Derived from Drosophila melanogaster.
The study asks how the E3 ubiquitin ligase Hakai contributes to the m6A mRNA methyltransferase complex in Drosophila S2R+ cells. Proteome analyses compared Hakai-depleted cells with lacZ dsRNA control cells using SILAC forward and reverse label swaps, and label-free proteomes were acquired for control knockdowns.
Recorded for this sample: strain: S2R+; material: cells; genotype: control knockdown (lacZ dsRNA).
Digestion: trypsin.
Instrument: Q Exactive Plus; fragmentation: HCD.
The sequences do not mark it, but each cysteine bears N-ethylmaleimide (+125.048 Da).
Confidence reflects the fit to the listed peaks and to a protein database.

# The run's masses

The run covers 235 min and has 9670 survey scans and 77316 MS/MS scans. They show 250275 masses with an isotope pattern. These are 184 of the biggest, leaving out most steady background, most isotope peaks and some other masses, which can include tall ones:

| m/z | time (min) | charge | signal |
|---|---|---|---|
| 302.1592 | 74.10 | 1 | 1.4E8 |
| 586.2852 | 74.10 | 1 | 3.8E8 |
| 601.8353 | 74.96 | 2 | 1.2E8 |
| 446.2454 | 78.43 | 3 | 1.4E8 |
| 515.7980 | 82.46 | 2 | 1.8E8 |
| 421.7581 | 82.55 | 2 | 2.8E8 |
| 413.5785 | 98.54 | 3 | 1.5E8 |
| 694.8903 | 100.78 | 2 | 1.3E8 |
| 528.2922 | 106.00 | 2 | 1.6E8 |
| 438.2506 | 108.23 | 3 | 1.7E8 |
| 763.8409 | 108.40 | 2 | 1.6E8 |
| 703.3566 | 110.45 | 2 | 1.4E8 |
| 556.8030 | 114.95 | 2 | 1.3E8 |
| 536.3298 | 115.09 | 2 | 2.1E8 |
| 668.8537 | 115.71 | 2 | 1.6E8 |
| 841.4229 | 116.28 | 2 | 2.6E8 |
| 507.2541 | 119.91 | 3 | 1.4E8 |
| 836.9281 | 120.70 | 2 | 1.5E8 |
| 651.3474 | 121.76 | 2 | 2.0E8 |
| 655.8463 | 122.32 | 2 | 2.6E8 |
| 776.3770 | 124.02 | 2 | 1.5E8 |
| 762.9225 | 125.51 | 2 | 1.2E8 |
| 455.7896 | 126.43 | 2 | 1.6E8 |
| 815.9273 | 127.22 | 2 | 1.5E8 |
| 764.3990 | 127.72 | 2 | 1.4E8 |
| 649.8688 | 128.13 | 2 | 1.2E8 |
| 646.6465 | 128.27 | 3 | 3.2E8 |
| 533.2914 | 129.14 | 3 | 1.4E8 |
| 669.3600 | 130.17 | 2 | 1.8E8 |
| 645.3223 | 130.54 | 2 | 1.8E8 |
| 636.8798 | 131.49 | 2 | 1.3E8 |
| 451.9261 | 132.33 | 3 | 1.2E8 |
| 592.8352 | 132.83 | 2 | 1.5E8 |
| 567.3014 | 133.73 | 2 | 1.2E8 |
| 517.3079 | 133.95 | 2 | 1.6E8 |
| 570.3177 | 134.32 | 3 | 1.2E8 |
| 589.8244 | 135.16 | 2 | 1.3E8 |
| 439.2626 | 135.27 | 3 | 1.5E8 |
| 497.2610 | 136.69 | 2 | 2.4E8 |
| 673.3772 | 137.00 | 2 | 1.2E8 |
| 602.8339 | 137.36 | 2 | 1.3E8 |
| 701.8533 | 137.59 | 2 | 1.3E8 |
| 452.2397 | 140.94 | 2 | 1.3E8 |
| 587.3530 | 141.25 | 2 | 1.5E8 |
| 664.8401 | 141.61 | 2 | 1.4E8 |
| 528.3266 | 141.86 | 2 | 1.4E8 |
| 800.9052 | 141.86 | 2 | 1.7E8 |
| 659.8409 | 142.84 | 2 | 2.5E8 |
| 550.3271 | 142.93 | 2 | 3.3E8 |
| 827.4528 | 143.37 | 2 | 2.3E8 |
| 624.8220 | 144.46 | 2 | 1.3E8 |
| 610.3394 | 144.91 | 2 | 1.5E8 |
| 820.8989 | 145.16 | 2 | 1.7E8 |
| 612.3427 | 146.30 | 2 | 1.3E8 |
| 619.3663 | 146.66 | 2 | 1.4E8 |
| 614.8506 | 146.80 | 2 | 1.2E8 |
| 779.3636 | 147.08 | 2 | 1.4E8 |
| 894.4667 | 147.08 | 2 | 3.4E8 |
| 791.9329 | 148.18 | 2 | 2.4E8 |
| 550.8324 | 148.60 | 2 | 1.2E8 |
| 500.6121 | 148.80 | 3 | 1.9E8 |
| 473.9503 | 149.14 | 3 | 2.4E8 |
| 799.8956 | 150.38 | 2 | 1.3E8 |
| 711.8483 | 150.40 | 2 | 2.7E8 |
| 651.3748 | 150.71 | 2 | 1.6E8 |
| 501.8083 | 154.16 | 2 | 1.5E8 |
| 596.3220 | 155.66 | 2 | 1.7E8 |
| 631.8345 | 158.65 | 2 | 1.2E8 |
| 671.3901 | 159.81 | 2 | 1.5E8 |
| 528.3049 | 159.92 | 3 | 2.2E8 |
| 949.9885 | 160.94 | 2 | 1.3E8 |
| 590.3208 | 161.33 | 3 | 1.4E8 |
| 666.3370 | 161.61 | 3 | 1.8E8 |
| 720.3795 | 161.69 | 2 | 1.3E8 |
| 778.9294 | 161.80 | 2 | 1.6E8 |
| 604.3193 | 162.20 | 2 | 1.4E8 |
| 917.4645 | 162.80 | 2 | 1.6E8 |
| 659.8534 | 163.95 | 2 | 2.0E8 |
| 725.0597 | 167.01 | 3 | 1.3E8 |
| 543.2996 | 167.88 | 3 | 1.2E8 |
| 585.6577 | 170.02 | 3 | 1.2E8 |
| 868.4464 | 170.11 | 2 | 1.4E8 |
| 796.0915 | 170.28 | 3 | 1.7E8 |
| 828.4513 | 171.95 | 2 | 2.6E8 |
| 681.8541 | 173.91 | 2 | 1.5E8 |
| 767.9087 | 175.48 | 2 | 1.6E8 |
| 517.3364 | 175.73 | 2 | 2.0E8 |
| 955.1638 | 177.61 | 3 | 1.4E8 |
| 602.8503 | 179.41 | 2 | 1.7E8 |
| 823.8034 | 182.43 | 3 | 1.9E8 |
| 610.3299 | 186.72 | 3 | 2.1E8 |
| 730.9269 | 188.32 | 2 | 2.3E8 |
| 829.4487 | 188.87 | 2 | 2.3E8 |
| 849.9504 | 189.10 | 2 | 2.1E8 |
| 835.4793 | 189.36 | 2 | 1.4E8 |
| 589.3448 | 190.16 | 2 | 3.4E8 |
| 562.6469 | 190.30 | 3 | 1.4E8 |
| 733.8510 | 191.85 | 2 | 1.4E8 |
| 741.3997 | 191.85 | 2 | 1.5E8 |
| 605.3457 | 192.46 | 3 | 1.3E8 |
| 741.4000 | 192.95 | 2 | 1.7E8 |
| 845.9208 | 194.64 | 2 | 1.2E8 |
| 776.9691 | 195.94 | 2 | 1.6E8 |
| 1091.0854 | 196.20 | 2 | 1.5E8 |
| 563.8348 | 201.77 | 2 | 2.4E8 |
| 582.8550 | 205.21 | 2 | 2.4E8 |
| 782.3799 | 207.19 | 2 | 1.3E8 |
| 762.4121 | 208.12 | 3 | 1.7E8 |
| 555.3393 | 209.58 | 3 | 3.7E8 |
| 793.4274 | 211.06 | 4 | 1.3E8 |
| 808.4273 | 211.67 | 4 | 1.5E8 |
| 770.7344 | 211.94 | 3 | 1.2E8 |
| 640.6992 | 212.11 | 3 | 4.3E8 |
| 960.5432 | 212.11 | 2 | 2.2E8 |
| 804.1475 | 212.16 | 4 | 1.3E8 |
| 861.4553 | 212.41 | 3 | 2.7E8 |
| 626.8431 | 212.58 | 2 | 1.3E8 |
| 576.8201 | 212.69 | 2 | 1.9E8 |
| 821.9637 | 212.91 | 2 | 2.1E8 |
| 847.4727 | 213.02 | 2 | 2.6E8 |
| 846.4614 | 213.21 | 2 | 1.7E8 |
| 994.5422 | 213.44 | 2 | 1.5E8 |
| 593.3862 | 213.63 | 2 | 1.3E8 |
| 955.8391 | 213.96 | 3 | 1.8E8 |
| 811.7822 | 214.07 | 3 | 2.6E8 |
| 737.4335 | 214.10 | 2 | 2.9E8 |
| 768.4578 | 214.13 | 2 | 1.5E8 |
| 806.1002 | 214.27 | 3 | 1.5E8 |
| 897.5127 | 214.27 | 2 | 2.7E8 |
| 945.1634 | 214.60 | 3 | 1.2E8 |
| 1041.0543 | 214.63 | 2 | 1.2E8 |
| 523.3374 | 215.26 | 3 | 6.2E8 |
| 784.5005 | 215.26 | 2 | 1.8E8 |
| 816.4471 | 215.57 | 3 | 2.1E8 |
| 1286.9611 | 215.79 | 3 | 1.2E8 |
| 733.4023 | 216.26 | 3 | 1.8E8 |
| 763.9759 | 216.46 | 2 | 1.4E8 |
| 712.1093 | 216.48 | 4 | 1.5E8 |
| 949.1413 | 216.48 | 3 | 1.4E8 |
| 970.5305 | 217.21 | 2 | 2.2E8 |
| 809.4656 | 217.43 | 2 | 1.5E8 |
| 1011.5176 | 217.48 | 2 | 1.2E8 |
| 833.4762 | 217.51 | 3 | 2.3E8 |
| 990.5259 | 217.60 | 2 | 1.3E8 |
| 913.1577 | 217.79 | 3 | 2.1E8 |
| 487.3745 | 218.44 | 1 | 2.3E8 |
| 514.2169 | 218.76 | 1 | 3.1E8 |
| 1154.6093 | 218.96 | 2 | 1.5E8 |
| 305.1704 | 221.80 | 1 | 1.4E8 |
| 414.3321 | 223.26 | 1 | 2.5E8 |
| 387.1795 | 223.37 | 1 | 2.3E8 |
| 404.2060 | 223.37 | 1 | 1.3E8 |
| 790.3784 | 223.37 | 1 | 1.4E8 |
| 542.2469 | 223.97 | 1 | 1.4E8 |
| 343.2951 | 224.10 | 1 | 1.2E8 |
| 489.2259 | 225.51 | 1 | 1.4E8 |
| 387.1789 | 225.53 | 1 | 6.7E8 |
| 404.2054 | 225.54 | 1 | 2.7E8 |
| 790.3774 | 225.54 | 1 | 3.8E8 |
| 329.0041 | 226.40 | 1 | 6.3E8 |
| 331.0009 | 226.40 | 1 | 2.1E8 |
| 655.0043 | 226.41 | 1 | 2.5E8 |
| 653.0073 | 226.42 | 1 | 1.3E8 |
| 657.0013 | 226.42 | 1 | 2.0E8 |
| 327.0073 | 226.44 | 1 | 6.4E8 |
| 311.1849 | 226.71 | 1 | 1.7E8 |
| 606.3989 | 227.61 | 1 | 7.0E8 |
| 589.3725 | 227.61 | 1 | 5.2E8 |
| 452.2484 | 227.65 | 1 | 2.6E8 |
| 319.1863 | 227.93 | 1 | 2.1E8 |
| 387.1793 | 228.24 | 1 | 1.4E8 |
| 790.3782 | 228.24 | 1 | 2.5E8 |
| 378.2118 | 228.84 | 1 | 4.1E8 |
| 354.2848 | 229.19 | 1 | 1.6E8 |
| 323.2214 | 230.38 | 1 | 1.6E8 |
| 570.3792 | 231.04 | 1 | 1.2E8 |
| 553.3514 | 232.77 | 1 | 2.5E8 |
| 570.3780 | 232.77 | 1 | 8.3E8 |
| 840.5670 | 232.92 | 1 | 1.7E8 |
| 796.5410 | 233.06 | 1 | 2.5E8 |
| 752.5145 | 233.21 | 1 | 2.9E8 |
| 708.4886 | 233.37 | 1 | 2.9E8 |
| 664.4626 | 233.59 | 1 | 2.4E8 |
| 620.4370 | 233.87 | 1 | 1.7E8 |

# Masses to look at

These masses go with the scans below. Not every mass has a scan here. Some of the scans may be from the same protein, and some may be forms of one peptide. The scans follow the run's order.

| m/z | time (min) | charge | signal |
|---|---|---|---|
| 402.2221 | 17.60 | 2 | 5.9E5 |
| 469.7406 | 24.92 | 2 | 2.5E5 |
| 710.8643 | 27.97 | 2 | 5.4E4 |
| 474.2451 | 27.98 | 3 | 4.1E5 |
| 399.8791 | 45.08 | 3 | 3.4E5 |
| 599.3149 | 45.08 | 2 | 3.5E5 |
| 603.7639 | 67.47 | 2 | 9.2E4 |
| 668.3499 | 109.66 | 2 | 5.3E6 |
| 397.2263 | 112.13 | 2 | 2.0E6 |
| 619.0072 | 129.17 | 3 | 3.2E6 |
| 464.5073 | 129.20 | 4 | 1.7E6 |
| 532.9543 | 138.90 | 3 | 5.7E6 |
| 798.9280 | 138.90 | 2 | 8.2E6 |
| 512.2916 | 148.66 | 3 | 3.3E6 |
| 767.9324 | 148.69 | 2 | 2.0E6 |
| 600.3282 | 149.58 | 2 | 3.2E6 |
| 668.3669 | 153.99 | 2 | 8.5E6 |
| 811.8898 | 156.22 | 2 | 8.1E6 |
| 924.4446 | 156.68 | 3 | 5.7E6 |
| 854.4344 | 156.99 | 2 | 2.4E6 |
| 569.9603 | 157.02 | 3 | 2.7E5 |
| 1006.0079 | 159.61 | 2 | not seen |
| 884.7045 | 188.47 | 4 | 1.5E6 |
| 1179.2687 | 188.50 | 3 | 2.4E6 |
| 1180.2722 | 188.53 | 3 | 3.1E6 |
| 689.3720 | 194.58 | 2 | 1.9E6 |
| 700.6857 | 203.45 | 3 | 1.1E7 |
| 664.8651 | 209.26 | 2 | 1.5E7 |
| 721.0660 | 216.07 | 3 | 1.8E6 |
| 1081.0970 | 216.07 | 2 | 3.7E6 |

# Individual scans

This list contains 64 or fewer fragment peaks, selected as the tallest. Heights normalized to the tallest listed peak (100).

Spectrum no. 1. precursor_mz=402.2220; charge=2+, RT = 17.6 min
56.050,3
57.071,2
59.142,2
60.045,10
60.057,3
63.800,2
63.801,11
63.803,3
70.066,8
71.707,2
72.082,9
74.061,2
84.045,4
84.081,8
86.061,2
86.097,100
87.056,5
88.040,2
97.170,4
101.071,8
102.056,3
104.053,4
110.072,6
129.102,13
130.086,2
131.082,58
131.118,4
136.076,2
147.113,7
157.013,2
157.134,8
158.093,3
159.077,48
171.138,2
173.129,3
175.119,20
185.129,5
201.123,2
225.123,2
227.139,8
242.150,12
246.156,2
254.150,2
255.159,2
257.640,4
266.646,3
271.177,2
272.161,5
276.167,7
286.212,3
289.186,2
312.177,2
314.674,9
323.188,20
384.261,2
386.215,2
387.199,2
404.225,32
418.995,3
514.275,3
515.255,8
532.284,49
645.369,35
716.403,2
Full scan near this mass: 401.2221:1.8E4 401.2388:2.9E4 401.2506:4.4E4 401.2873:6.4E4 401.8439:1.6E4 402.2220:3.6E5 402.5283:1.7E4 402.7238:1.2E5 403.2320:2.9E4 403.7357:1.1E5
Match: SALQQTR [0.99]
From: Midasin (Dmel\CG13185, A8DYB0)
Fragment assignments: 60.045 [a1], 74.061 [imm(T)], 84.045 [imm(Q-NH3)], 86.097 [imm(L/I)], 101.071 [imm(Q)], 131.082 [a2], 157.134 [AL-CO internal], 158.093 [y1-NH3], 159.077 [b2], 175.119 [y1], 185.129 [AL internal], 242.150 [LQ internal], 254.150 [b3-H2O], 257.640 [y4-H2O++], 266.646 [y4++], 272.161 [b3], 276.167 [y2], 314.674 [y5-NH3++], 323.188 [y5++], 386.215 [y3-H2O], 387.199 [y3-NH3], 404.225 [y3], 514.275 [y4-H2O], 515.255 [y4-NH3], 532.284 [y4], 645.369 [y5], 716.403 [y6]

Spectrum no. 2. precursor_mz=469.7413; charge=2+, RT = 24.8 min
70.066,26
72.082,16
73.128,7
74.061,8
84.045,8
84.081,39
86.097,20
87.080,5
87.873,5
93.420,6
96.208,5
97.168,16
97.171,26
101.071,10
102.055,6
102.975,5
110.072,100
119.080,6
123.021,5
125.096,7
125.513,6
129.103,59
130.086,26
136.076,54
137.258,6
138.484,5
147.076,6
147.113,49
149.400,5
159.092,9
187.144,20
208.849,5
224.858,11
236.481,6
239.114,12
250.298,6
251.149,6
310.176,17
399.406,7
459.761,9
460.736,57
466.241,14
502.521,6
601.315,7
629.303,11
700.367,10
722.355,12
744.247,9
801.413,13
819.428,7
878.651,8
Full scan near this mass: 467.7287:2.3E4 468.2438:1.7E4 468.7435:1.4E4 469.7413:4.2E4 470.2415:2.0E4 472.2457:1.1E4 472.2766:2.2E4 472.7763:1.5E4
Match: HTQVYYK [0.99]
From: Midasin (Dmel\CG13185, A8DYB0)
Fragment assignments: 72.082 [imm(V)], 74.061 [imm(T)], 84.045 [imm(Q-NH3)], 84.081 [imm(K-NH3)], 101.071 [imm(Q)], 110.072 [imm(H)], 129.103 [y1-H2O], 130.086 [y1-NH3], 136.076 [imm(Y)], 147.113 [y1], 239.114 [b2], 310.176 [y2], 460.736 [p-H2O++], 466.241 [b4], 629.303 [b5], 700.367 [y5], 801.413 [y6]

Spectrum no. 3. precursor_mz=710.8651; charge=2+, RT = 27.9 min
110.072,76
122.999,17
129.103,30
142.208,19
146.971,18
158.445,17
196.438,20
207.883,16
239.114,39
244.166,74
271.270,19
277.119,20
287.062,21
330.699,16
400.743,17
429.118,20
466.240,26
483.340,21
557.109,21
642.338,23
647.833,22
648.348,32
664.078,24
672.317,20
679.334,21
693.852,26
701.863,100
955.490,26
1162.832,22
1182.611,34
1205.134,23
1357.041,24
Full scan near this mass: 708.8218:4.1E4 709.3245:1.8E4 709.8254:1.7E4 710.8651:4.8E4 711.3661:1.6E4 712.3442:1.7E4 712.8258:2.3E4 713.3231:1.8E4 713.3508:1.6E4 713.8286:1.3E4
Relative to scan 2, this peptide measures about 482.25 Da heavier. Shared peaks include scan 2's b2 and b4. Shifted by that mass: that scan's y5 to 1182.611 (y9 here).
Match: HTQVYYKEQPK [0.90]
From: Midasin (Dmel\CG13185, A8DYB0)
Fragment assignments: 110.072 [imm(H)], 129.103 [y1-H2O], 239.114 [b2], 244.166 [y2], 466.240 [b4], 642.338 [y10++], 701.863 [p-H2O++], 955.490 [y7], 1182.611 [y9]

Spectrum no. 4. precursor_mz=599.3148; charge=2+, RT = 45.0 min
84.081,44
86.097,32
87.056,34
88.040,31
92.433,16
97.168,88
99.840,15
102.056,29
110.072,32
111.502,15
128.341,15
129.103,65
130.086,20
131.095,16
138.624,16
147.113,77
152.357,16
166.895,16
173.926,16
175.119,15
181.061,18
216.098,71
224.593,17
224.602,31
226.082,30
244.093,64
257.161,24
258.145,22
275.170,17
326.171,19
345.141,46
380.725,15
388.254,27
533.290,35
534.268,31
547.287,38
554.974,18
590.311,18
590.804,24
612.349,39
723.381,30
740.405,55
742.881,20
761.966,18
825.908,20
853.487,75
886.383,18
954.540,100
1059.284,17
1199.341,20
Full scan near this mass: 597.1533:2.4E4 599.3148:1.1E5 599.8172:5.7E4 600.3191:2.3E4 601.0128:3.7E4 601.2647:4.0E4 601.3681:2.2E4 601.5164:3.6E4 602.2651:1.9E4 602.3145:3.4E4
Match: NETLQSHLQK [0.99]
From: Midasin (Dmel\CG13185, A8DYB0)
Fragment assignments: 84.081 [imm(K-NH3)], 86.097 [imm(L/I)], 87.056 [a1], 102.056 [imm(E)], 110.072 [imm(H)], 129.103 [y1-H2O], 130.086 [y1-NH3], 147.113 [y1], 216.098 [a2], 226.082 [b2-H2O], 244.093 [b2], 257.161 [y2-H2O], 258.145 [y2-NH3], 275.170 [y2], 345.141 [b3], 388.254 [y3], 533.290 [y9-H2O++], 590.311 [p-H2O++], 590.804 [p-NH3++], 612.349 [y5], 723.381 [y6-NH3], 740.405 [y6], 853.487 [y7], 954.540 [y8]

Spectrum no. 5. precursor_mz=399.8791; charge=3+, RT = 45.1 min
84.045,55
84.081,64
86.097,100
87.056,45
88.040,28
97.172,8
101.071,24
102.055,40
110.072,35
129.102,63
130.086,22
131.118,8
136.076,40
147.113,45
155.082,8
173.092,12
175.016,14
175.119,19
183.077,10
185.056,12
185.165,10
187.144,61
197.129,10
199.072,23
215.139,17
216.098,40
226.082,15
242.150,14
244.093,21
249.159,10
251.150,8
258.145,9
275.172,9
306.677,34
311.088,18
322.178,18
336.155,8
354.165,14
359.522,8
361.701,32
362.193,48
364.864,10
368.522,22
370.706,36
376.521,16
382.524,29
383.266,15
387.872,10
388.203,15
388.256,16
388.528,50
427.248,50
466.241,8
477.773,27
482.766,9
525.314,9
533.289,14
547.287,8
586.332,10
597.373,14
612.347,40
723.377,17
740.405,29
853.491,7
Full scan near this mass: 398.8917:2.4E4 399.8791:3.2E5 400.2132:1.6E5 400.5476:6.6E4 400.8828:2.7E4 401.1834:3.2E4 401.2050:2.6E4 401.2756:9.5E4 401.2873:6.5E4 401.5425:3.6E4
Same neutral mass as scan 4, at another charge and at about the same time. The peaks in common include that scan's b2, y1, y2, y3, y5, y6 and y7.
Match: NETLQSHLQK [0.99]
From: Midasin (Dmel\CG13185, A8DYB0)
Fragment assignments: 84.045 [imm(E-H2O)], 84.081 [imm(K-NH3)], 86.097 [imm(L/I)], 87.056 [a1], 101.071 [imm(Q)], 102.055 [imm(E)], 110.072 [imm(H)], 129.102 [y1-H2O], 130.086 [y1-NH3], 147.113 [y1], 187.144 [TL-CO internal], 197.129 [TL-H2O internal], 215.139 [TL internal], 216.098 [a2], 226.082 [b2-H2O], 242.150 [LQ internal], 244.093 [b2], 251.150 [HL internal], 258.145 [y2-NH3], 275.172 [y2], 306.677 [y5++], 361.701 [y6-H2O++], 362.193 [y6-NH3++], 370.706 [y6++], 388.256 [y3], 427.248 [y7++], 466.241 [LQSH internal], 477.773 [y8++], 525.314 [y4], 533.289 [y9-H2O++], 612.347 [y5], 723.377 [y6-NH3], 740.405 [y6], 853.491 [y7]

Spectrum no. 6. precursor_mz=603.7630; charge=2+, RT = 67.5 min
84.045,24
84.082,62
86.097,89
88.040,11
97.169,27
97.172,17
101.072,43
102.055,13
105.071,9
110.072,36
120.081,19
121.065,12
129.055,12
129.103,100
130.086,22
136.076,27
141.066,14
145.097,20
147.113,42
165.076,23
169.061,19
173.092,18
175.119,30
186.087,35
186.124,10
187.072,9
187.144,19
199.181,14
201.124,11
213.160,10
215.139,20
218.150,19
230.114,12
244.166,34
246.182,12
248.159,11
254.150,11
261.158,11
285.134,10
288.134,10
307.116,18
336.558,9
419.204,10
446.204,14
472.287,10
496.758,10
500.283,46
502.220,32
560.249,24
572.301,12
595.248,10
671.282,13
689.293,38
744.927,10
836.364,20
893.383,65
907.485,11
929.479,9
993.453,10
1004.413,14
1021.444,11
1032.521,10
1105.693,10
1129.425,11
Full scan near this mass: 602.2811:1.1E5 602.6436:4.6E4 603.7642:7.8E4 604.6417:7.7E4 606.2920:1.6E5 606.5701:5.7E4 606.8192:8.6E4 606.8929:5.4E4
Match: ANQGFENCAK [0.99]
From: Midasin (Dmel\CG13185, A8DYB0)
Fragment assignments: 84.045 [imm(E-H2O)], 84.082 [imm(K-NH3)], 101.072 [imm(Q)], 102.055 [imm(E)], 120.081 [imm(F)], 129.103 [y1-H2O], 130.086 [y1-NH3], 147.113 [y1], 169.061 [b2-NH3], 186.087 [b2], 201.124 [y2-NH3], 218.150 [y2], 446.204 [y3], 502.220 [y8-H2O++], 560.249 [y4], 595.248 [p-NH3++], 671.282 [y5-H2O], 689.293 [y5], 836.364 [y6], 893.383 [y7], 1004.413 [y8-NH3], 1021.444 [y8]

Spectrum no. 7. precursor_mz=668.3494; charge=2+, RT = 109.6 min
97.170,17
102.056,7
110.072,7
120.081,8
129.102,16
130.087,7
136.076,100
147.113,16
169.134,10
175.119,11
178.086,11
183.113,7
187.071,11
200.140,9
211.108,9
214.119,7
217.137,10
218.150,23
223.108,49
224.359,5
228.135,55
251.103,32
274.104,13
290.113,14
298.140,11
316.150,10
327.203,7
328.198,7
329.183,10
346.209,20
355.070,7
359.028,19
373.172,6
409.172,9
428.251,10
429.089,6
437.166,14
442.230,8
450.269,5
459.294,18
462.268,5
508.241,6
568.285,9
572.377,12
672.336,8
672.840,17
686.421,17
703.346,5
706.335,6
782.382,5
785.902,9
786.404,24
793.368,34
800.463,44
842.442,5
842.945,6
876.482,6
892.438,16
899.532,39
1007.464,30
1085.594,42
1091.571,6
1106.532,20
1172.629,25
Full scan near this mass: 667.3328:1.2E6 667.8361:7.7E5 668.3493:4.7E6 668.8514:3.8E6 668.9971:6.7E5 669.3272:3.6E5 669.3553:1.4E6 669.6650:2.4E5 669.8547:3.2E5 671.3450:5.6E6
Match: YSGEVNNLLQAK [0.99]
From: Midasin (Dmel\CG13185, A8DYB0)
Fragment assignments: 102.056 [imm(E)], 129.102 [y1-H2O], 130.087 [y1-NH3], 136.076 [imm(Y)], 147.113 [y1], 187.071 [GE internal], 200.140 [y2-H2O], 214.119 [VN internal], 218.150 [y2], 223.108 [a2], 251.103 [b2], 274.104 [SGE internal], 290.113 [b3-H2O], 328.198 [y3-H2O], 329.183 [y3-NH3], 346.209 [y3], 373.172 [SGEV internal], 409.172 [a4], 437.166 [b4], 450.269 [y8++], 459.294 [y4], 572.377 [y5], 686.421 [y6], 800.463 [y7], 899.532 [y8], 1085.594 [y10], 1172.629 [y11]
Likely co-fragmented peptide: LNVDVSEDISSR, charge 2, m/z 667.33; its peaks: 175.119 [y1], 228.135 [b2], 327.203 [b3], 442.230 [b4], 462.268 [y4], 706.335 [y6], 793.368 [y7], 892.438 [y8], 1007.464 [y9], 1106.532 [y10]

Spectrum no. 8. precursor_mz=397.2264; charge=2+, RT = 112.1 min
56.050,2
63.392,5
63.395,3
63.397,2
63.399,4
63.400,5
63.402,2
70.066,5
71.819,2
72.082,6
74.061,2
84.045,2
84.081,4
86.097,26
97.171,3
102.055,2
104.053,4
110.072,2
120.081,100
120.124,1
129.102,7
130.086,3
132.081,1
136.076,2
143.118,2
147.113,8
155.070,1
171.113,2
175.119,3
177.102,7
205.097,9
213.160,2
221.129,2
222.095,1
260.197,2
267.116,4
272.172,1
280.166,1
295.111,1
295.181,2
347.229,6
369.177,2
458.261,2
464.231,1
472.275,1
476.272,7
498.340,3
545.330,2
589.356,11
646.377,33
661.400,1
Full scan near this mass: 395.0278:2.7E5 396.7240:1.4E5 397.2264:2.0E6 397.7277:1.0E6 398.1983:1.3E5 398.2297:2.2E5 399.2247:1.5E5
Match: FGLESLK [0.99]
From: Midasin (Dmel\CG13185, A8DYB0)
Fragment assignments: 84.045 [imm(E-H2O)], 84.081 [imm(K-NH3)], 86.097 [imm(L/I)], 102.055 [imm(E)], 120.081 [imm(F)], 129.102 [y1-H2O], 130.086 [y1-NH3], 143.118 [GL-CO internal], 147.113 [y1], 171.113 [GL internal], 177.102 [a2], 205.097 [b2], 260.197 [y2], 295.181 [y5++], 347.229 [y3], 458.261 [y4-H2O], 476.272 [y4], 589.356 [y5], 646.377 [y6]

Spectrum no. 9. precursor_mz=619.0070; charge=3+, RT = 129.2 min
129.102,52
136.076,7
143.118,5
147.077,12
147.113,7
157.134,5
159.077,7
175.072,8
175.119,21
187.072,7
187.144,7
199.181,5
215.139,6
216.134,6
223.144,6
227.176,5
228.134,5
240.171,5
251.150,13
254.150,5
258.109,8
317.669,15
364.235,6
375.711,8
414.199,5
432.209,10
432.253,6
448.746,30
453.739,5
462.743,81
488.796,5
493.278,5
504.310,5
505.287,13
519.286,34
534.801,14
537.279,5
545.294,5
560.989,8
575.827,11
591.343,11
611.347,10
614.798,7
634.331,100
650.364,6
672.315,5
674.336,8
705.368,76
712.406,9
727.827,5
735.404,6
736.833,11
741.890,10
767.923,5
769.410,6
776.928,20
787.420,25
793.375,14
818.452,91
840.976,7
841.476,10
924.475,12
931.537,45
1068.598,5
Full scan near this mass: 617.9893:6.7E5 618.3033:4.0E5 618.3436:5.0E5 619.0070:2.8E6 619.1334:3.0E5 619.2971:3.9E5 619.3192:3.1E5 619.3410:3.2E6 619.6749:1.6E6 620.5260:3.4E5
Match: SSKELELHLLAPYQAR [0.99]
From: Midasin (Dmel\CG13185, A8DYB0)
Fragment assignments: 136.076 [imm(Y)], 147.077 [a2], 175.072 [b2], 175.119 [y1], 199.181 [LL-CO internal], 216.134 [SK internal], 227.176 [LL internal], 251.150 [LH internal], 317.669 [y5++], 364.235 [LHL internal], 414.199 [b4-H2O], 432.209 [b4], 453.739 [b8-H2O++], 462.743 [b8++], 493.278 [LELH internal], 519.286 [b9++], 534.801 [y9++], 537.279 [y4], 545.294 [b5], 560.989 [y14+++], 575.827 [b10++], 591.343 [y10++], 611.347 [b11++], 634.331 [y5], 674.336 [b6], 705.368 [y6], 712.406 [y12++], 767.923 [y13-H2O++], 769.410 [b7-H2O], 776.928 [y13++], 787.420 [b7], 818.452 [y7], 840.976 [y14++], 841.476 [y14++ iso1], 924.475 [b8], 931.537 [y8], 1068.598 [y9]

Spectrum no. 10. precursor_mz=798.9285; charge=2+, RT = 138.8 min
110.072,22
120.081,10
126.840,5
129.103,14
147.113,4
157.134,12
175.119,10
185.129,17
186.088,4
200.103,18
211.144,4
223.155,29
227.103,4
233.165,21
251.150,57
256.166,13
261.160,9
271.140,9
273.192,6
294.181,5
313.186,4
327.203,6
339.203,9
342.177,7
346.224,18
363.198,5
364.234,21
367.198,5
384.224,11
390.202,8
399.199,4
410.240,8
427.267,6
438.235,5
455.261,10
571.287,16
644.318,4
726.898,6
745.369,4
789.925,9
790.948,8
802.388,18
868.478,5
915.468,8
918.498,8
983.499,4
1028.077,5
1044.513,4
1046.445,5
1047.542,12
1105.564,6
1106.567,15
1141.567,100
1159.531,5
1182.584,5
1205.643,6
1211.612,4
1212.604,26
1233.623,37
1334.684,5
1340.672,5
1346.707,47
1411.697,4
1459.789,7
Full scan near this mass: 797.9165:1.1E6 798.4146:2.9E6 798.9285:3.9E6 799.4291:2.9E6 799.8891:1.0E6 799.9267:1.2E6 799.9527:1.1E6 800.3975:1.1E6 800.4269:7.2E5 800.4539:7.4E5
Match: HLIWENSQLLTSR [0.99]
From: Midasin (Dmel\CG13185, A8DYB0)
Fragment assignments: 110.072 [imm(H)], 175.119 [y1], 223.155 [a2], 251.150 [b2], 346.224 [b3-H2O], 363.198 [y3], 364.234 [b3], 789.925 [p-H2O++], 918.498 [y8], 1047.542 [y9], 1233.623 [y10], 1346.707 [y11], 1459.789 [y12]

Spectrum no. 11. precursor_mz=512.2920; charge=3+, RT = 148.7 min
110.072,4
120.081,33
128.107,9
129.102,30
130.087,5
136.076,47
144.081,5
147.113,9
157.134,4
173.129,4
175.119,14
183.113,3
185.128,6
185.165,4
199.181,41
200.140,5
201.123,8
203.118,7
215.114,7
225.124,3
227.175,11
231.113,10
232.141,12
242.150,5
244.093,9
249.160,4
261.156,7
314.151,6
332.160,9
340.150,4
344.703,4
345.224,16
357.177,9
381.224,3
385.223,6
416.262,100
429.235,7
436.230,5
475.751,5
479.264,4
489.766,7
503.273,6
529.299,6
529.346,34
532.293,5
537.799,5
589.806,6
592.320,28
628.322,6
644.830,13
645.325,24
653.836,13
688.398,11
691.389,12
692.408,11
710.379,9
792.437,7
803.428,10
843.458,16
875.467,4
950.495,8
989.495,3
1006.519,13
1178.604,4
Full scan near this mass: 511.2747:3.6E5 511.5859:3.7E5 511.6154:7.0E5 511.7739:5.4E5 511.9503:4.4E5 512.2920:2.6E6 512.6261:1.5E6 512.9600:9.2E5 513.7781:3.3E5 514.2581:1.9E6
Match: AKLSELSNYIALGR [0.99]
From: Midasin (Dmel\CG13185, A8DYB0)
Fragment assignments: 136.076 [imm(Y)], 175.119 [y1], 183.113 [b2-NH3], 200.140 [b2], 215.114 [y2-NH3], 232.141 [y2], 242.150 [ALG internal], 345.224 [y3], 416.262 [y4], 529.299 [b5], 529.346 [y5], 692.408 [y6], 843.458 [b8], 875.467 [y8-H2O], 989.495 [b9-NH3], 1006.519 [b9]

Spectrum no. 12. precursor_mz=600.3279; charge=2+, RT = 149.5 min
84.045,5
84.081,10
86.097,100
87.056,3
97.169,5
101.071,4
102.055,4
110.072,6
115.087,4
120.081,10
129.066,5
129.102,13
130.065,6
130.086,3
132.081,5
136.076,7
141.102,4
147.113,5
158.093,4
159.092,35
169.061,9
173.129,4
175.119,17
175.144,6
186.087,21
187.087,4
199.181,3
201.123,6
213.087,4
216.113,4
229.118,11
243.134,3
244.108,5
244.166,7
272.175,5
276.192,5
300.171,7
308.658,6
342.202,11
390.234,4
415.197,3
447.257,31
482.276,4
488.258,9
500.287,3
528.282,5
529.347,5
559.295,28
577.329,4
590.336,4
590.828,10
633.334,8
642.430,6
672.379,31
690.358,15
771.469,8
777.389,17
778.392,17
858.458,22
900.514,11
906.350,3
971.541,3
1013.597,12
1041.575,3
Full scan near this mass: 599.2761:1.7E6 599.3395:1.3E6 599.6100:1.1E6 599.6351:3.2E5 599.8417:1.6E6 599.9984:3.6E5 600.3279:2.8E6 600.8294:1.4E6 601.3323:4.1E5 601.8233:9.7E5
Match: LDLWLANAQR [0.99]
From: Midasin (Dmel\CG13185, A8DYB0)
Fragment assignments: 84.045 [imm(Q-NH3)], 86.097 [imm(L/I)], 87.056 [imm(N)], 101.071 [imm(Q)], 158.093 [y1-NH3], 159.092 [imm(W)], 175.119 [y1], 186.087 [AN internal], 201.123 [a2], 229.118 [b2], 272.175 [LW-CO internal], 300.171 [LW internal], 342.202 [b3], 415.197 [DLW internal], 488.258 [y4], 500.287 [a4], 528.282 [b4], 559.295 [y5], 672.379 [y6], 858.458 [y7], 971.541 [y8]

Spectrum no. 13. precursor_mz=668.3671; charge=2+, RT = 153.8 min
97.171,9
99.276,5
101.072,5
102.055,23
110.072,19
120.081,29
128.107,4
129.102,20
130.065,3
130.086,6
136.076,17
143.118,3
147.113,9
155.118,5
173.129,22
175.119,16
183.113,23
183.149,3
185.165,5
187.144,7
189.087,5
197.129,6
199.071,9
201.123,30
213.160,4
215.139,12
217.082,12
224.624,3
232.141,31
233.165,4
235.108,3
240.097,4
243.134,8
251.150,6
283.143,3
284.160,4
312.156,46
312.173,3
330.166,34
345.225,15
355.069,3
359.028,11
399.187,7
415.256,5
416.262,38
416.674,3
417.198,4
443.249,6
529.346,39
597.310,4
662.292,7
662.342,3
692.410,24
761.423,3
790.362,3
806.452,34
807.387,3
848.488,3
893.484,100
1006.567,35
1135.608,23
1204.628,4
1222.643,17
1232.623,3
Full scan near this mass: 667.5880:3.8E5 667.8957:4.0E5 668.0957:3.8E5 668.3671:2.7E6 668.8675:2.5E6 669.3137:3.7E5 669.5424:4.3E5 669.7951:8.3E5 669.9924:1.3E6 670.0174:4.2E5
Against scan 11, the neutral mass is about 199.13 Da lighter. Shared peaks include that scan's y1, y2, y3, y4, y5 and y6. Moved by the same mass: that scan's b5 to 330.166 (b3 here), b9 to 807.387 (b7 here).
Match: LSELSNYIALGR [0.99]
From: Midasin (Dmel\CG13185, A8DYB0)
Fragment assignments: 102.055 [imm(E)], 136.076 [imm(Y)], 173.129 [a2], 175.119 [y1], 183.113 [b2-H2O], 189.087 [SE-CO internal], 199.071 [SE-H2O internal], 201.123 [b2], 215.139 [EL-CO internal], 217.082 [SE internal], 232.141 [y2], 243.134 [EL internal], 312.156 [b3-H2O], 330.166 [b3], 345.225 [y3], 415.256 [a4], 416.262 [y4], 417.198 [SELS internal], 443.249 [b4], 529.346 [y5], 692.410 [y6], 790.362 [b7-NH3], 806.452 [y7], 807.387 [b7], 893.484 [y8], 1006.567 [y9], 1135.608 [y10], 1204.628 [y11-H2O], 1222.643 [y11]

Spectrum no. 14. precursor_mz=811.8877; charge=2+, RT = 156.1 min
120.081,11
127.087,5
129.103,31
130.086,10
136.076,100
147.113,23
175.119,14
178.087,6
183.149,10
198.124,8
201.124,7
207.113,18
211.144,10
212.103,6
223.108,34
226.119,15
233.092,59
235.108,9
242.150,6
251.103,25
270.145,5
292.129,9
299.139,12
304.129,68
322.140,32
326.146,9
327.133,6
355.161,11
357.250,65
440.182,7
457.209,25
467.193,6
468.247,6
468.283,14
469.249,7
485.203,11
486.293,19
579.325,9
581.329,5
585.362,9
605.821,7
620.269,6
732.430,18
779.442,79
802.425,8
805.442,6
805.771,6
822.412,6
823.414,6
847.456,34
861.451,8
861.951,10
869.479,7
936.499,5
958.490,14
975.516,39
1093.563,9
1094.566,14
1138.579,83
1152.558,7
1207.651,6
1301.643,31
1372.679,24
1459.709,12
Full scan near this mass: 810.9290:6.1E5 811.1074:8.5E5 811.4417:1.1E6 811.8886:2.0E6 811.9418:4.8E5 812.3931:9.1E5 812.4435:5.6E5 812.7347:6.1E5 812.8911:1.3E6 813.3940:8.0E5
Match: YSAYYQDFVEPIK [0.99]
From: Midasin (Dmel\CG13185, A8DYB0)
Fragment assignments: 120.081 [imm(F)], 129.103 [y1-H2O], 130.086 [y1-NH3], 136.076 [imm(Y)], 147.113 [y1], 183.149 [PI-CO internal], 207.113 [AY-CO internal], 211.144 [PI internal], 223.108 [a2], 233.092 [b2-H2O], 235.108 [AY internal], 251.103 [b2], 292.129 [YQ internal], 299.139 [YY-CO internal], 304.129 [b3-H2O], 322.140 [b3], 327.133 [YY internal], 357.250 [y3], 457.209 [a4], 467.193 [b4-H2O], 468.283 [y4-H2O], 485.203 [b4], 486.293 [y4], 585.362 [y5], 732.430 [y6], 847.456 [y7], 958.490 [y8-NH3], 975.516 [y8], 1138.579 [y9], 1301.643 [y10], 1372.679 [y11], 1459.709 [y12]

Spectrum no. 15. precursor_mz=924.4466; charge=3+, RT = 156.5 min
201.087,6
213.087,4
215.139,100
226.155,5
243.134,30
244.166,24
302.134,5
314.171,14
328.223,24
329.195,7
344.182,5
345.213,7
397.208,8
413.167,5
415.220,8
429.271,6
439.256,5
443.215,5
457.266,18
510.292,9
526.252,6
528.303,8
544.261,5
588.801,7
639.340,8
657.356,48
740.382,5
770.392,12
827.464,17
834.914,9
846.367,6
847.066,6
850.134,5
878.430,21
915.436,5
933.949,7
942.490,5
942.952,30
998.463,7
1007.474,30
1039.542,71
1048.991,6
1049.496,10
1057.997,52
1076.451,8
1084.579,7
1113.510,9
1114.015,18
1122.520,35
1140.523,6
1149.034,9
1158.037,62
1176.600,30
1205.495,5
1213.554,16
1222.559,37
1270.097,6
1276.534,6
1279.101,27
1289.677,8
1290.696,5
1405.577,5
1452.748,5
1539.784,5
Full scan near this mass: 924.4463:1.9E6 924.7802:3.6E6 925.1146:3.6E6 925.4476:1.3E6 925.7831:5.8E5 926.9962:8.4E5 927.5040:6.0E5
Match: TLLEAETEESESYIHPDGIPTNTPK [0.99]
From: Midasin (Dmel\CG13185, A8DYB0)
Fragment assignments: 201.087 [EA internal], 213.087 [PD internal], 215.139 [b2], 226.155 [y2-H2O], 243.134 [LE internal], 244.166 [y2], 302.134 [AET internal], 314.171 [LEA internal], 328.223 [b3], 345.213 [y3], 429.271 [a4], 439.256 [b4-H2O], 443.215 [LEAE internal], 457.266 [b4], 510.292 [b5-H2O], 528.303 [b5], 588.801 [y11++], 639.340 [b6-H2O], 740.382 [b7-H2O], 770.392 [y14++], 827.464 [y8], 834.914 [y15++], 878.430 [y16++], 933.949 [y17-H2O++], 942.490 [y9], 942.952 [y17++], 998.463 [b9-H2O], 1007.474 [y18++], 1039.542 [y10], 1048.991 [b19-H2O++], 1049.496 [b19-H2O++ iso1], 1057.997 [b19++], 1113.510 [y20-H2O++], 1114.015 [y20-NH3++], 1122.520 [y20++], 1149.034 [y21-H2O++], 1158.037 [y21++], 1176.600 [y11], 1213.554 [y22-H2O++], 1222.559 [y22++], 1270.097 [y23-H2O++], 1279.101 [y23++], 1289.677 [y12], 1452.748 [y13], 1539.784 [y14]

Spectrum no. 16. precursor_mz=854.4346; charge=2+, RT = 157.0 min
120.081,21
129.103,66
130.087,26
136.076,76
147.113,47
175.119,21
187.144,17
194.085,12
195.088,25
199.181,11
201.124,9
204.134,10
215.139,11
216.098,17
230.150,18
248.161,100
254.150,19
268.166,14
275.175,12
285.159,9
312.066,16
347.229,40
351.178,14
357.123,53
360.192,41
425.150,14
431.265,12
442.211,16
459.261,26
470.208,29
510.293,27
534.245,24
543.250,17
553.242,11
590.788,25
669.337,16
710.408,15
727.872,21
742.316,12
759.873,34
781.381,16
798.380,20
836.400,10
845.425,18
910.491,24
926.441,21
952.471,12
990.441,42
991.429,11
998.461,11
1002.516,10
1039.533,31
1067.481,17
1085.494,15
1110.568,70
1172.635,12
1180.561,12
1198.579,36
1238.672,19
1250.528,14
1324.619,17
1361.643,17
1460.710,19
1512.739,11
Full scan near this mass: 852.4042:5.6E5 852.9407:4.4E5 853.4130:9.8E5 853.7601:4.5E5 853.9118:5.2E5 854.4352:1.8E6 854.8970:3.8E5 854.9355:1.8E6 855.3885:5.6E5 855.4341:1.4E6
Match: CQLKAEAESLYVTK [0.99]
From: Midasin (Dmel\CG13185, A8DYB0)
Fragment assignments: 129.103 [y1-H2O], 130.087 [y1-NH3], 136.076 [imm(Y)], 147.113 [y1], 201.124 [SL internal], 230.150 [y2-H2O], 248.161 [y2], 347.229 [y3], 357.123 [b2], 442.211 [a3], 470.208 [b3], 510.293 [y4], 534.245 [b9-H2O++], 543.250 [b9++], 590.788 [b10-H2O++], 669.337 [b5], 710.408 [y6], 781.381 [b13++], 798.380 [b6], 845.425 [p-H2O++], 910.491 [y8], 998.461 [b8], 1039.533 [y9], 1067.481 [b9-H2O], 1085.494 [b9], 1110.568 [y10], 1180.561 [b10-H2O], 1198.579 [b10], 1238.672 [y11], 1361.643 [b11], 1460.710 [b12]

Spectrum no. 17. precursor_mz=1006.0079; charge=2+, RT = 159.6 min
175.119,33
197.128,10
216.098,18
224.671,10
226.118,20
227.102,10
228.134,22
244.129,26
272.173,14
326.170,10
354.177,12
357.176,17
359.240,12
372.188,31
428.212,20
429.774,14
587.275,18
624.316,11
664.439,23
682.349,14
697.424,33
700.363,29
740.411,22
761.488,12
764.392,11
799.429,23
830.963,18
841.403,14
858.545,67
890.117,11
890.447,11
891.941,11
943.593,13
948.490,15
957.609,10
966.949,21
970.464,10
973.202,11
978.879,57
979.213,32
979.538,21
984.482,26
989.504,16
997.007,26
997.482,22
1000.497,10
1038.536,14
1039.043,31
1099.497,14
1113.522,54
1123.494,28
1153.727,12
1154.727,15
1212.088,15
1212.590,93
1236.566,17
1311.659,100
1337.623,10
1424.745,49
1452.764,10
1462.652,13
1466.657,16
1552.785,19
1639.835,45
Match: DKQSQIVVEEDYAFLAR [0.99]
From: Midasin (Dmel\CG13185, A8DYB0)
Fragment assignments: 175.119 [y1], 216.098 [QS internal], 226.118 [b2-H2O], 227.102 [b2-NH3], 244.129 [b2], 354.177 [b3-H2O], 359.240 [y3], 372.188 [b3], 587.275 [b5], 682.349 [b6-H2O], 700.363 [b6], 740.411 [y6], 799.429 [b7], 948.490 [y16++], 984.482 [y8], 997.007 [p-H2O++], 1113.522 [y9], 1212.590 [y10], 1311.659 [y11], 1424.745 [y12], 1639.835 [y14]

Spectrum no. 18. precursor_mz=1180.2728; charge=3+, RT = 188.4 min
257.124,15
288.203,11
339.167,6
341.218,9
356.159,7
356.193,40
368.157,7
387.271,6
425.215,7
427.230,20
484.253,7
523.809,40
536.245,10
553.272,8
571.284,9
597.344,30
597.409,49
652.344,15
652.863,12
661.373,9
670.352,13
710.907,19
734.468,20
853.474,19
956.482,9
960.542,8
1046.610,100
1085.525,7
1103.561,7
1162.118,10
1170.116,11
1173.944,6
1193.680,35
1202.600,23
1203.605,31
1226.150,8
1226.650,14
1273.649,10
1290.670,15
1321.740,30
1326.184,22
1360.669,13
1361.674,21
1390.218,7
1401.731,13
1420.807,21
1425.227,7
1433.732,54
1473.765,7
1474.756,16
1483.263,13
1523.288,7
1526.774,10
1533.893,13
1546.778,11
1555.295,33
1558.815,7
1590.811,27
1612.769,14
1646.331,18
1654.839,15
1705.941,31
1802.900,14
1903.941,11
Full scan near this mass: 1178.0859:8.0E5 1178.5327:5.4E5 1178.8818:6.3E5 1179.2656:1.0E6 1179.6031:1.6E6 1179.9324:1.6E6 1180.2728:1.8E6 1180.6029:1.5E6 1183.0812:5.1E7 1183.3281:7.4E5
Match: VQQAGSVSQAEQM(ox)QQTIGDIVQFPSQHPLVIR at M+3 [0.99]
From: Midasin (Dmel\CG13185, A8DYB0)
Fragment assignments: 257.124 [QQ internal], 288.203 [y2], 339.167 [b3-NH3], 341.218 [IVQ internal], 356.193 [b3], 387.271 [y3], 427.230 [b4], 484.253 [b5], 523.809 [y9++], 553.272 [b6-H2O], 571.284 [b6], 597.344 [y10++], 597.409 [y5], 652.344 [b7-H2O], 652.863 [y11-NH3++], 661.373 [y11++], 670.352 [b7], 710.907 [y12++], 734.468 [y6], 853.474 [y15++], 956.482 [b10], 960.542 [y17++], 1046.610 [y9], 1085.525 [b11], 1103.561 [y30+++], 1162.118 [y20++], 1193.680 [y10], 1226.150 [y21++], 1226.650 [y21++ iso1], 1290.670 [y22++], 1321.740 [y11], 1326.184 [y23++], 1390.218 [y24++], 1401.731 [y25-CH4SO++], 1420.807 [y12], 1425.227 [y25-NH3++], 1433.732 [y25++], 1474.756 [y26-NH3++], 1483.263 [y26++], 1523.288 [y28-CH4SO++], 1526.774 [y27++], 1533.893 [y13], 1546.778 [y28-NH3++], 1555.295 [y28++], 1558.815 [y29-CH4SO++], 1590.811 [y29++], 1646.331 [y30-NH3++], 1654.839 [y30++], 1705.941 [y15]

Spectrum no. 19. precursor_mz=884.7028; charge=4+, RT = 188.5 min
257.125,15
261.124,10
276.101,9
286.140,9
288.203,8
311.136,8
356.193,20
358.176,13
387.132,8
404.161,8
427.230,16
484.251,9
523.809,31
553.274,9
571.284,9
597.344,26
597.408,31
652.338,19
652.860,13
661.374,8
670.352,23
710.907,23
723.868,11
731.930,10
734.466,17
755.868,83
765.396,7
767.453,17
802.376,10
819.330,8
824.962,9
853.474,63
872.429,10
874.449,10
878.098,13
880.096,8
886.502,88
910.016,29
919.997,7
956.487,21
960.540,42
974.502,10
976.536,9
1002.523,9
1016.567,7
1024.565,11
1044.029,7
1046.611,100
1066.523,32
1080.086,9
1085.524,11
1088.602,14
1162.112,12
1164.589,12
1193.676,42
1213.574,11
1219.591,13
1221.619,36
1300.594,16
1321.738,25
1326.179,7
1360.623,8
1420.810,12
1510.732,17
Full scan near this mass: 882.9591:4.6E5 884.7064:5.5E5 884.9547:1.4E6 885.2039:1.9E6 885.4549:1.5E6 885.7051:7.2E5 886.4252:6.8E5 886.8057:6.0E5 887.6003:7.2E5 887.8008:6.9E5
Match: VQQAGSVSQAEQM(ox)QQTIGDIVQFPSQHPLVIR [0.99]
From: Midasin (Dmel\CG13185, A8DYB0)
Fragment assignments: 257.125 [QQ internal], 276.101 [QM(ox) internal], 286.140 [IGD internal], 288.203 [y2], 356.193 [b3], 404.161 [QM(ox)Q internal], 427.230 [b4], 484.251 [b5], 523.809 [y9++], 553.274 [b6-H2O], 571.284 [b6], 597.344 [y10++], 597.408 [y5], 652.338 [b7-H2O], 652.860 [y11-NH3++], 661.374 [y11++], 670.352 [b7], 710.907 [y12++], 734.466 [y6], 767.453 [y13++], 824.962 [y14++], 853.474 [y15++], 910.016 [y16++], 956.487 [b10], 960.540 [y17++], 1024.565 [y18++], 1046.611 [y9], 1080.086 [y19-NH3++], 1085.524 [b11], 1088.602 [y19++], 1162.112 [y20++], 1193.676 [y10], 1213.574 [b12], 1321.738 [y11], 1326.179 [y23++], 1360.623 [b13], 1420.810 [y12]

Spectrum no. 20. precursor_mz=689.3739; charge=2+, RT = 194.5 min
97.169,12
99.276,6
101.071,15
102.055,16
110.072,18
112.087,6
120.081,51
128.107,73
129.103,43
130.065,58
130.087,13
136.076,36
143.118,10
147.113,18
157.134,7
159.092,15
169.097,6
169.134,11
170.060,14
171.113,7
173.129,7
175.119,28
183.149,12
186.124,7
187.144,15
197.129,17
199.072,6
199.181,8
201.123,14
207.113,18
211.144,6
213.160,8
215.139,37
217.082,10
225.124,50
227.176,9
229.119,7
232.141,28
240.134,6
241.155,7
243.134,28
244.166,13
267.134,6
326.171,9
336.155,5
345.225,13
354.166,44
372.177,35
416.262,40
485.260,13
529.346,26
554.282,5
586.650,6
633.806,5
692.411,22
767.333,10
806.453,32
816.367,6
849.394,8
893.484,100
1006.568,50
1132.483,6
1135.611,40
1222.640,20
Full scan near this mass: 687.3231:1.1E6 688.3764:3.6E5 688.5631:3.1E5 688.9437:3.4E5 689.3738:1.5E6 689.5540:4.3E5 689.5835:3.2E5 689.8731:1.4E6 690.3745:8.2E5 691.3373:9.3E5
Against scan 13, the neutral mass is about 42.01 Da heavier. Recurring here: that scan's y4, y5, y6, y7, y8, y9, y10 and y11. Shifted by that mass: scan 13's b2 to 243.134, b3 to 372.177, b4 to 485.260, b7 to 849.394.
Match: (ac)-LSELSNYIALGR [0.85]
From: Midasin (Dmel\CG13185, A8DYB0)
Fragment assignments: 102.055 [imm(E)], 112.087 [imm(R-NH3)], 128.107 [a1], 136.076 [imm(Y)], 143.118 [LG-CO internal], 171.113 [LG internal], 173.129 [LS-CO internal], 175.119 [y1], 199.072 [SE-H2O internal], 201.123 [LS internal], 215.139 [a2], 217.082 [SE internal], 225.124 [b2-H2O], 232.141 [y2], 243.134 [b2], 345.225 [y3], 354.166 [b3-H2O], 372.177 [b3], 416.262 [y4], 485.260 [b4], 529.346 [y5], 554.282 [b5-H2O], 692.411 [y6], 806.453 [y7], 849.394 [b7], 893.484 [y8], 1006.568 [y9], 1135.611 [y10], 1222.640 [y11]

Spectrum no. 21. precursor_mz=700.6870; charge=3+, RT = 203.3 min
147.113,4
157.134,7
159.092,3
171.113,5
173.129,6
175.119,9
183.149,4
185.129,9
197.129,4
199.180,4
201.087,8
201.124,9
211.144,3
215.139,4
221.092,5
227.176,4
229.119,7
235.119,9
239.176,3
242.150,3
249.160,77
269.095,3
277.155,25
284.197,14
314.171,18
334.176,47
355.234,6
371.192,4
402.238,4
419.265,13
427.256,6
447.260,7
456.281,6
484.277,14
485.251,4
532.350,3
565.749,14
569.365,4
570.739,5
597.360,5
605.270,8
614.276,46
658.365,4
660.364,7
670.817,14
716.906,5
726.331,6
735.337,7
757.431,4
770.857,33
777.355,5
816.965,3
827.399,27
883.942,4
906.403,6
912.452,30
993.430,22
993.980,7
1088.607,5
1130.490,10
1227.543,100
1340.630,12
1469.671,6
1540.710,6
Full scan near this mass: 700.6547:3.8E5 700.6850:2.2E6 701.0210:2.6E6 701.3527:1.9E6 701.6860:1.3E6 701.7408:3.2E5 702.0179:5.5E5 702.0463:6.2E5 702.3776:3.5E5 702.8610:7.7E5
Match: LYGLLAELPHSEYEYFR [0.99]
From: Midasin (Dmel\CG13185, A8DYB0)
Fragment assignments: 157.134 [LA-CO internal], 171.113 [GL internal], 175.119 [y1], 183.149 [LP-CO internal], 185.129 [LA internal], 199.180 [LL-CO internal], 201.087 [AE internal], 211.144 [LP internal], 221.092 [YG internal], 227.176 [LL internal], 235.119 [PH internal], 249.160 [a2], 277.155 [b2], 284.197 [GLL internal], 314.171 [LAE internal], 334.176 [b3], 355.234 [GLLA internal], 419.265 [a4], 427.256 [LLAE internal], 447.260 [b4], 485.251 [y3], 565.749 [y8++], 605.270 [y9-H2O++], 614.276 [y9++], 670.817 [y10++], 726.331 [y11-H2O++], 735.337 [y11++], 770.857 [y12++], 777.355 [y5], 827.399 [y13++], 883.942 [y14++], 906.403 [y6], 912.452 [y15++], 993.430 [y7], 993.980 [y16++], 1130.490 [y8], 1227.543 [y9], 1340.630 [y10], 1469.671 [y11], 1540.710 [y12]

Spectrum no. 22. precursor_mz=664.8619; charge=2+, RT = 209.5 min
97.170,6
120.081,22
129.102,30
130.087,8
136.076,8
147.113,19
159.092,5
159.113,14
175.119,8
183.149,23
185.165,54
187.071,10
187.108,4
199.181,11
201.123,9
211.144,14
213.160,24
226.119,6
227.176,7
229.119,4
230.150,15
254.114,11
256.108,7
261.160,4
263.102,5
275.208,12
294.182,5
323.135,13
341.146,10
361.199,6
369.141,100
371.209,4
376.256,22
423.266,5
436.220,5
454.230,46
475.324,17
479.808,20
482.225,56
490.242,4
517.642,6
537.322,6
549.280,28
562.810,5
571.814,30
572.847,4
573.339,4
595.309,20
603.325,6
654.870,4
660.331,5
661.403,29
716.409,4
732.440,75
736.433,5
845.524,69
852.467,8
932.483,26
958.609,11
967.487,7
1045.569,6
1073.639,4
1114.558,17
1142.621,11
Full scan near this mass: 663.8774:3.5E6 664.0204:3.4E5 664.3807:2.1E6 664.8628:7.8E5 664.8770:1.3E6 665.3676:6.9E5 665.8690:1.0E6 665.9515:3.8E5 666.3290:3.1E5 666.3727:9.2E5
Match: SVPLSELLEWR [0.90]
From: Midasin (Dmel\CG13185, A8DYB0)
Fragment assignments: 159.092 [imm(W)], 159.113 [a2], 175.119 [y1], 187.108 [b2], 361.199 [y2], 490.242 [y3], 562.810 [y9-H2O++], 571.814 [y9++], 595.309 [b6-H2O], 603.325 [y4], 716.409 [y5], 932.483 [y7], 1045.569 [y8], 1142.621 [y9]

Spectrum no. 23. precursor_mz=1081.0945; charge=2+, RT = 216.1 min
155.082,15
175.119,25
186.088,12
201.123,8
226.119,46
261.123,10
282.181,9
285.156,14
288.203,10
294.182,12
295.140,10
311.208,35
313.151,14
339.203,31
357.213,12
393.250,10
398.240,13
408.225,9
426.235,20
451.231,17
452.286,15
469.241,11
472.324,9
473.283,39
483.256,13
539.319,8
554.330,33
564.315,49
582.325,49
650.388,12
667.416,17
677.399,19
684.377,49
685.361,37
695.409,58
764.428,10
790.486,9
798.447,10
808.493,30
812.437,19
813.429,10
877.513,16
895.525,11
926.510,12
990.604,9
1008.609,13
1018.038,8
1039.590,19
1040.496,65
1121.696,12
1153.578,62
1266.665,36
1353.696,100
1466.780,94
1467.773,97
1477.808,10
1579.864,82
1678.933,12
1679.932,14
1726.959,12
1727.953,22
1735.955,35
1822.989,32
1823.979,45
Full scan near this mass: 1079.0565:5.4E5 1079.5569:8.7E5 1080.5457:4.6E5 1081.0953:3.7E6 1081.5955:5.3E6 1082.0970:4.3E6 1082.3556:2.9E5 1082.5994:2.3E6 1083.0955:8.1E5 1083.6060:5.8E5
Match: GPALSGVILSLICQPNGQLR [0.99]
From: Midasin (Dmel\CG13185, A8DYB0)
Fragment assignments: 155.082 [b2], 175.119 [y1], 201.123 [LS internal], 226.119 [b3], 282.181 [PAL internal], 288.203 [y2], 311.208 [a4], 339.203 [b4], 357.213 [LSGV internal], 408.225 [b5-H2O], 426.235 [b5], 473.283 [y4], 483.256 [b6], 554.330 [a7], 564.315 [b7-H2O], 582.325 [b7], 667.416 [a8], 677.399 [b8-H2O], 684.377 [y6], 695.409 [b8], 790.486 [b9-H2O], 808.493 [b9], 812.437 [y7], 877.513 [b10-H2O], 895.525 [b10], 990.604 [b11-H2O], 1008.609 [b11], 1040.496 [y8], 1121.696 [b12], 1153.578 [y9], 1266.665 [y10], 1353.696 [y11], 1466.780 [y12], 1467.773 [y12 iso1], 1477.808 [b14], 1579.864 [y13], 1678.933 [y14], 1679.932 [y14 iso1], 1735.955 [y15], 1822.989 [y16], 1823.979 [y16 iso1]
Likely co-fragmented peptide: GQVLSVTVDEEQIIPYINTVLQNPDLALR, charge 3, m/z 1079.92; its peaks: 186.088 [b2], 285.156 [b3], 398.240 [b4], 472.324 [y4], 798.447 [y7], 926.510 [y8], 1039.590 [y9], 1726.959 [y15]

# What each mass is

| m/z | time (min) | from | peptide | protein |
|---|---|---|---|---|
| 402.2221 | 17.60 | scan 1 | SALQQTR | Midasin (A8DYB0) |
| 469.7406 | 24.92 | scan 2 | HTQVYYK | Midasin (A8DYB0) |
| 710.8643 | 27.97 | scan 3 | HTQVYYKEQPK | Midasin (A8DYB0) |
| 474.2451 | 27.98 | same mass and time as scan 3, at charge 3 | HTQVYYKEQPK | Midasin (A8DYB0) |
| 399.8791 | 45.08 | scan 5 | NETLQSHLQK | Midasin (A8DYB0) |
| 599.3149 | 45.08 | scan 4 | NETLQSHLQK | Midasin (A8DYB0) |
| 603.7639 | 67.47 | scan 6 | ANQGFENCAK | Midasin (A8DYB0) |
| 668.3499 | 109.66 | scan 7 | YSGEVNNLLQAK | Midasin (A8DYB0) |
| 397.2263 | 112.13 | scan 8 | FGLESLK | Midasin (A8DYB0) |
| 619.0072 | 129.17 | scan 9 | SSKELELHLLAPYQAR | Midasin (A8DYB0) |
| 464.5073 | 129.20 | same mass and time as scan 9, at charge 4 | SSKELELHLLAPYQAR | Midasin (A8DYB0) |
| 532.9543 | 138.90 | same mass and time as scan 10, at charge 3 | HLIWENSQLLTSR | Midasin (A8DYB0) |
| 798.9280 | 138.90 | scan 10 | HLIWENSQLLTSR | Midasin (A8DYB0) |
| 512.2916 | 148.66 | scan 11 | AKLSELSNYIALGR | Midasin (A8DYB0) |
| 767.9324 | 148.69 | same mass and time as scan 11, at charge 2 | AKLSELSNYIALGR | Midasin (A8DYB0) |
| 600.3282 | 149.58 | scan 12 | LDLWLANAQR | Midasin (A8DYB0) |
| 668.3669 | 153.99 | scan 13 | LSELSNYIALGR | Midasin (A8DYB0) |
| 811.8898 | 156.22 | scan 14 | YSAYYQDFVEPIK | Midasin (A8DYB0) |
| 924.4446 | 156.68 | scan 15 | TLLEAETEESESYIHPDGIPTNTPK | Midasin (A8DYB0) |
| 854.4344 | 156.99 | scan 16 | CQLKAEAESLYVTK | Midasin (A8DYB0) |
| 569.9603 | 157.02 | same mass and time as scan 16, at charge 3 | CQLKAEAESLYVTK | Midasin (A8DYB0) |
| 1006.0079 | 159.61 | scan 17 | DKQSQIVVEEDYAFLAR | Midasin (A8DYB0) |
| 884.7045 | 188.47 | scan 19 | VQQAGSVSQAEQM(ox)QQTIGDIVQFPSQHPLVIR | Midasin (A8DYB0) |
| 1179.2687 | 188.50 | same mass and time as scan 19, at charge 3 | VQQAGSVSQAEQM(ox)QQTIGDIVQFPSQHPLVIR | Midasin (A8DYB0) |
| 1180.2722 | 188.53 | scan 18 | VQQAGSVSQAEQM(ox)QQTIGDIVQFPSQHPLVIR at M+3 | Midasin (A8DYB0) |
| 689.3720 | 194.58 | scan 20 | (ac)-LSELSNYIALGR | Midasin (A8DYB0) |
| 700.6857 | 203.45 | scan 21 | LYGLLAELPHSEYEYFR | Midasin (A8DYB0) |
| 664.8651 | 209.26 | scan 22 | SVPLSELLEWR | Midasin (A8DYB0) |
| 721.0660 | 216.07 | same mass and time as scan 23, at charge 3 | GPALSGVILSLICQPNGQLR | Midasin (A8DYB0) |
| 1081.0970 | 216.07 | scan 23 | GPALSGVILSLICQPNGQLR | Midasin (A8DYB0) |

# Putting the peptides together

- Scans 1, 2, 3, 4, 5, 6, 7, 8, 9, 10, 11, 12, 13, 14, 15, 16, 17, 18, 19, 20, 21, 22 and 23: 20 peptides of Midasin (Dmel\CG13185, A8DYB0). These scans cover residues 2942-2951, 2979-3003, 3139-3201, 3224-3233, 3408-3417, 3426-3438, 3446-3452, 3458-3489, 3493-3509, 3513-3526, 3555-3568, 3619-3635 and 3644-3670 of its 5526 residues.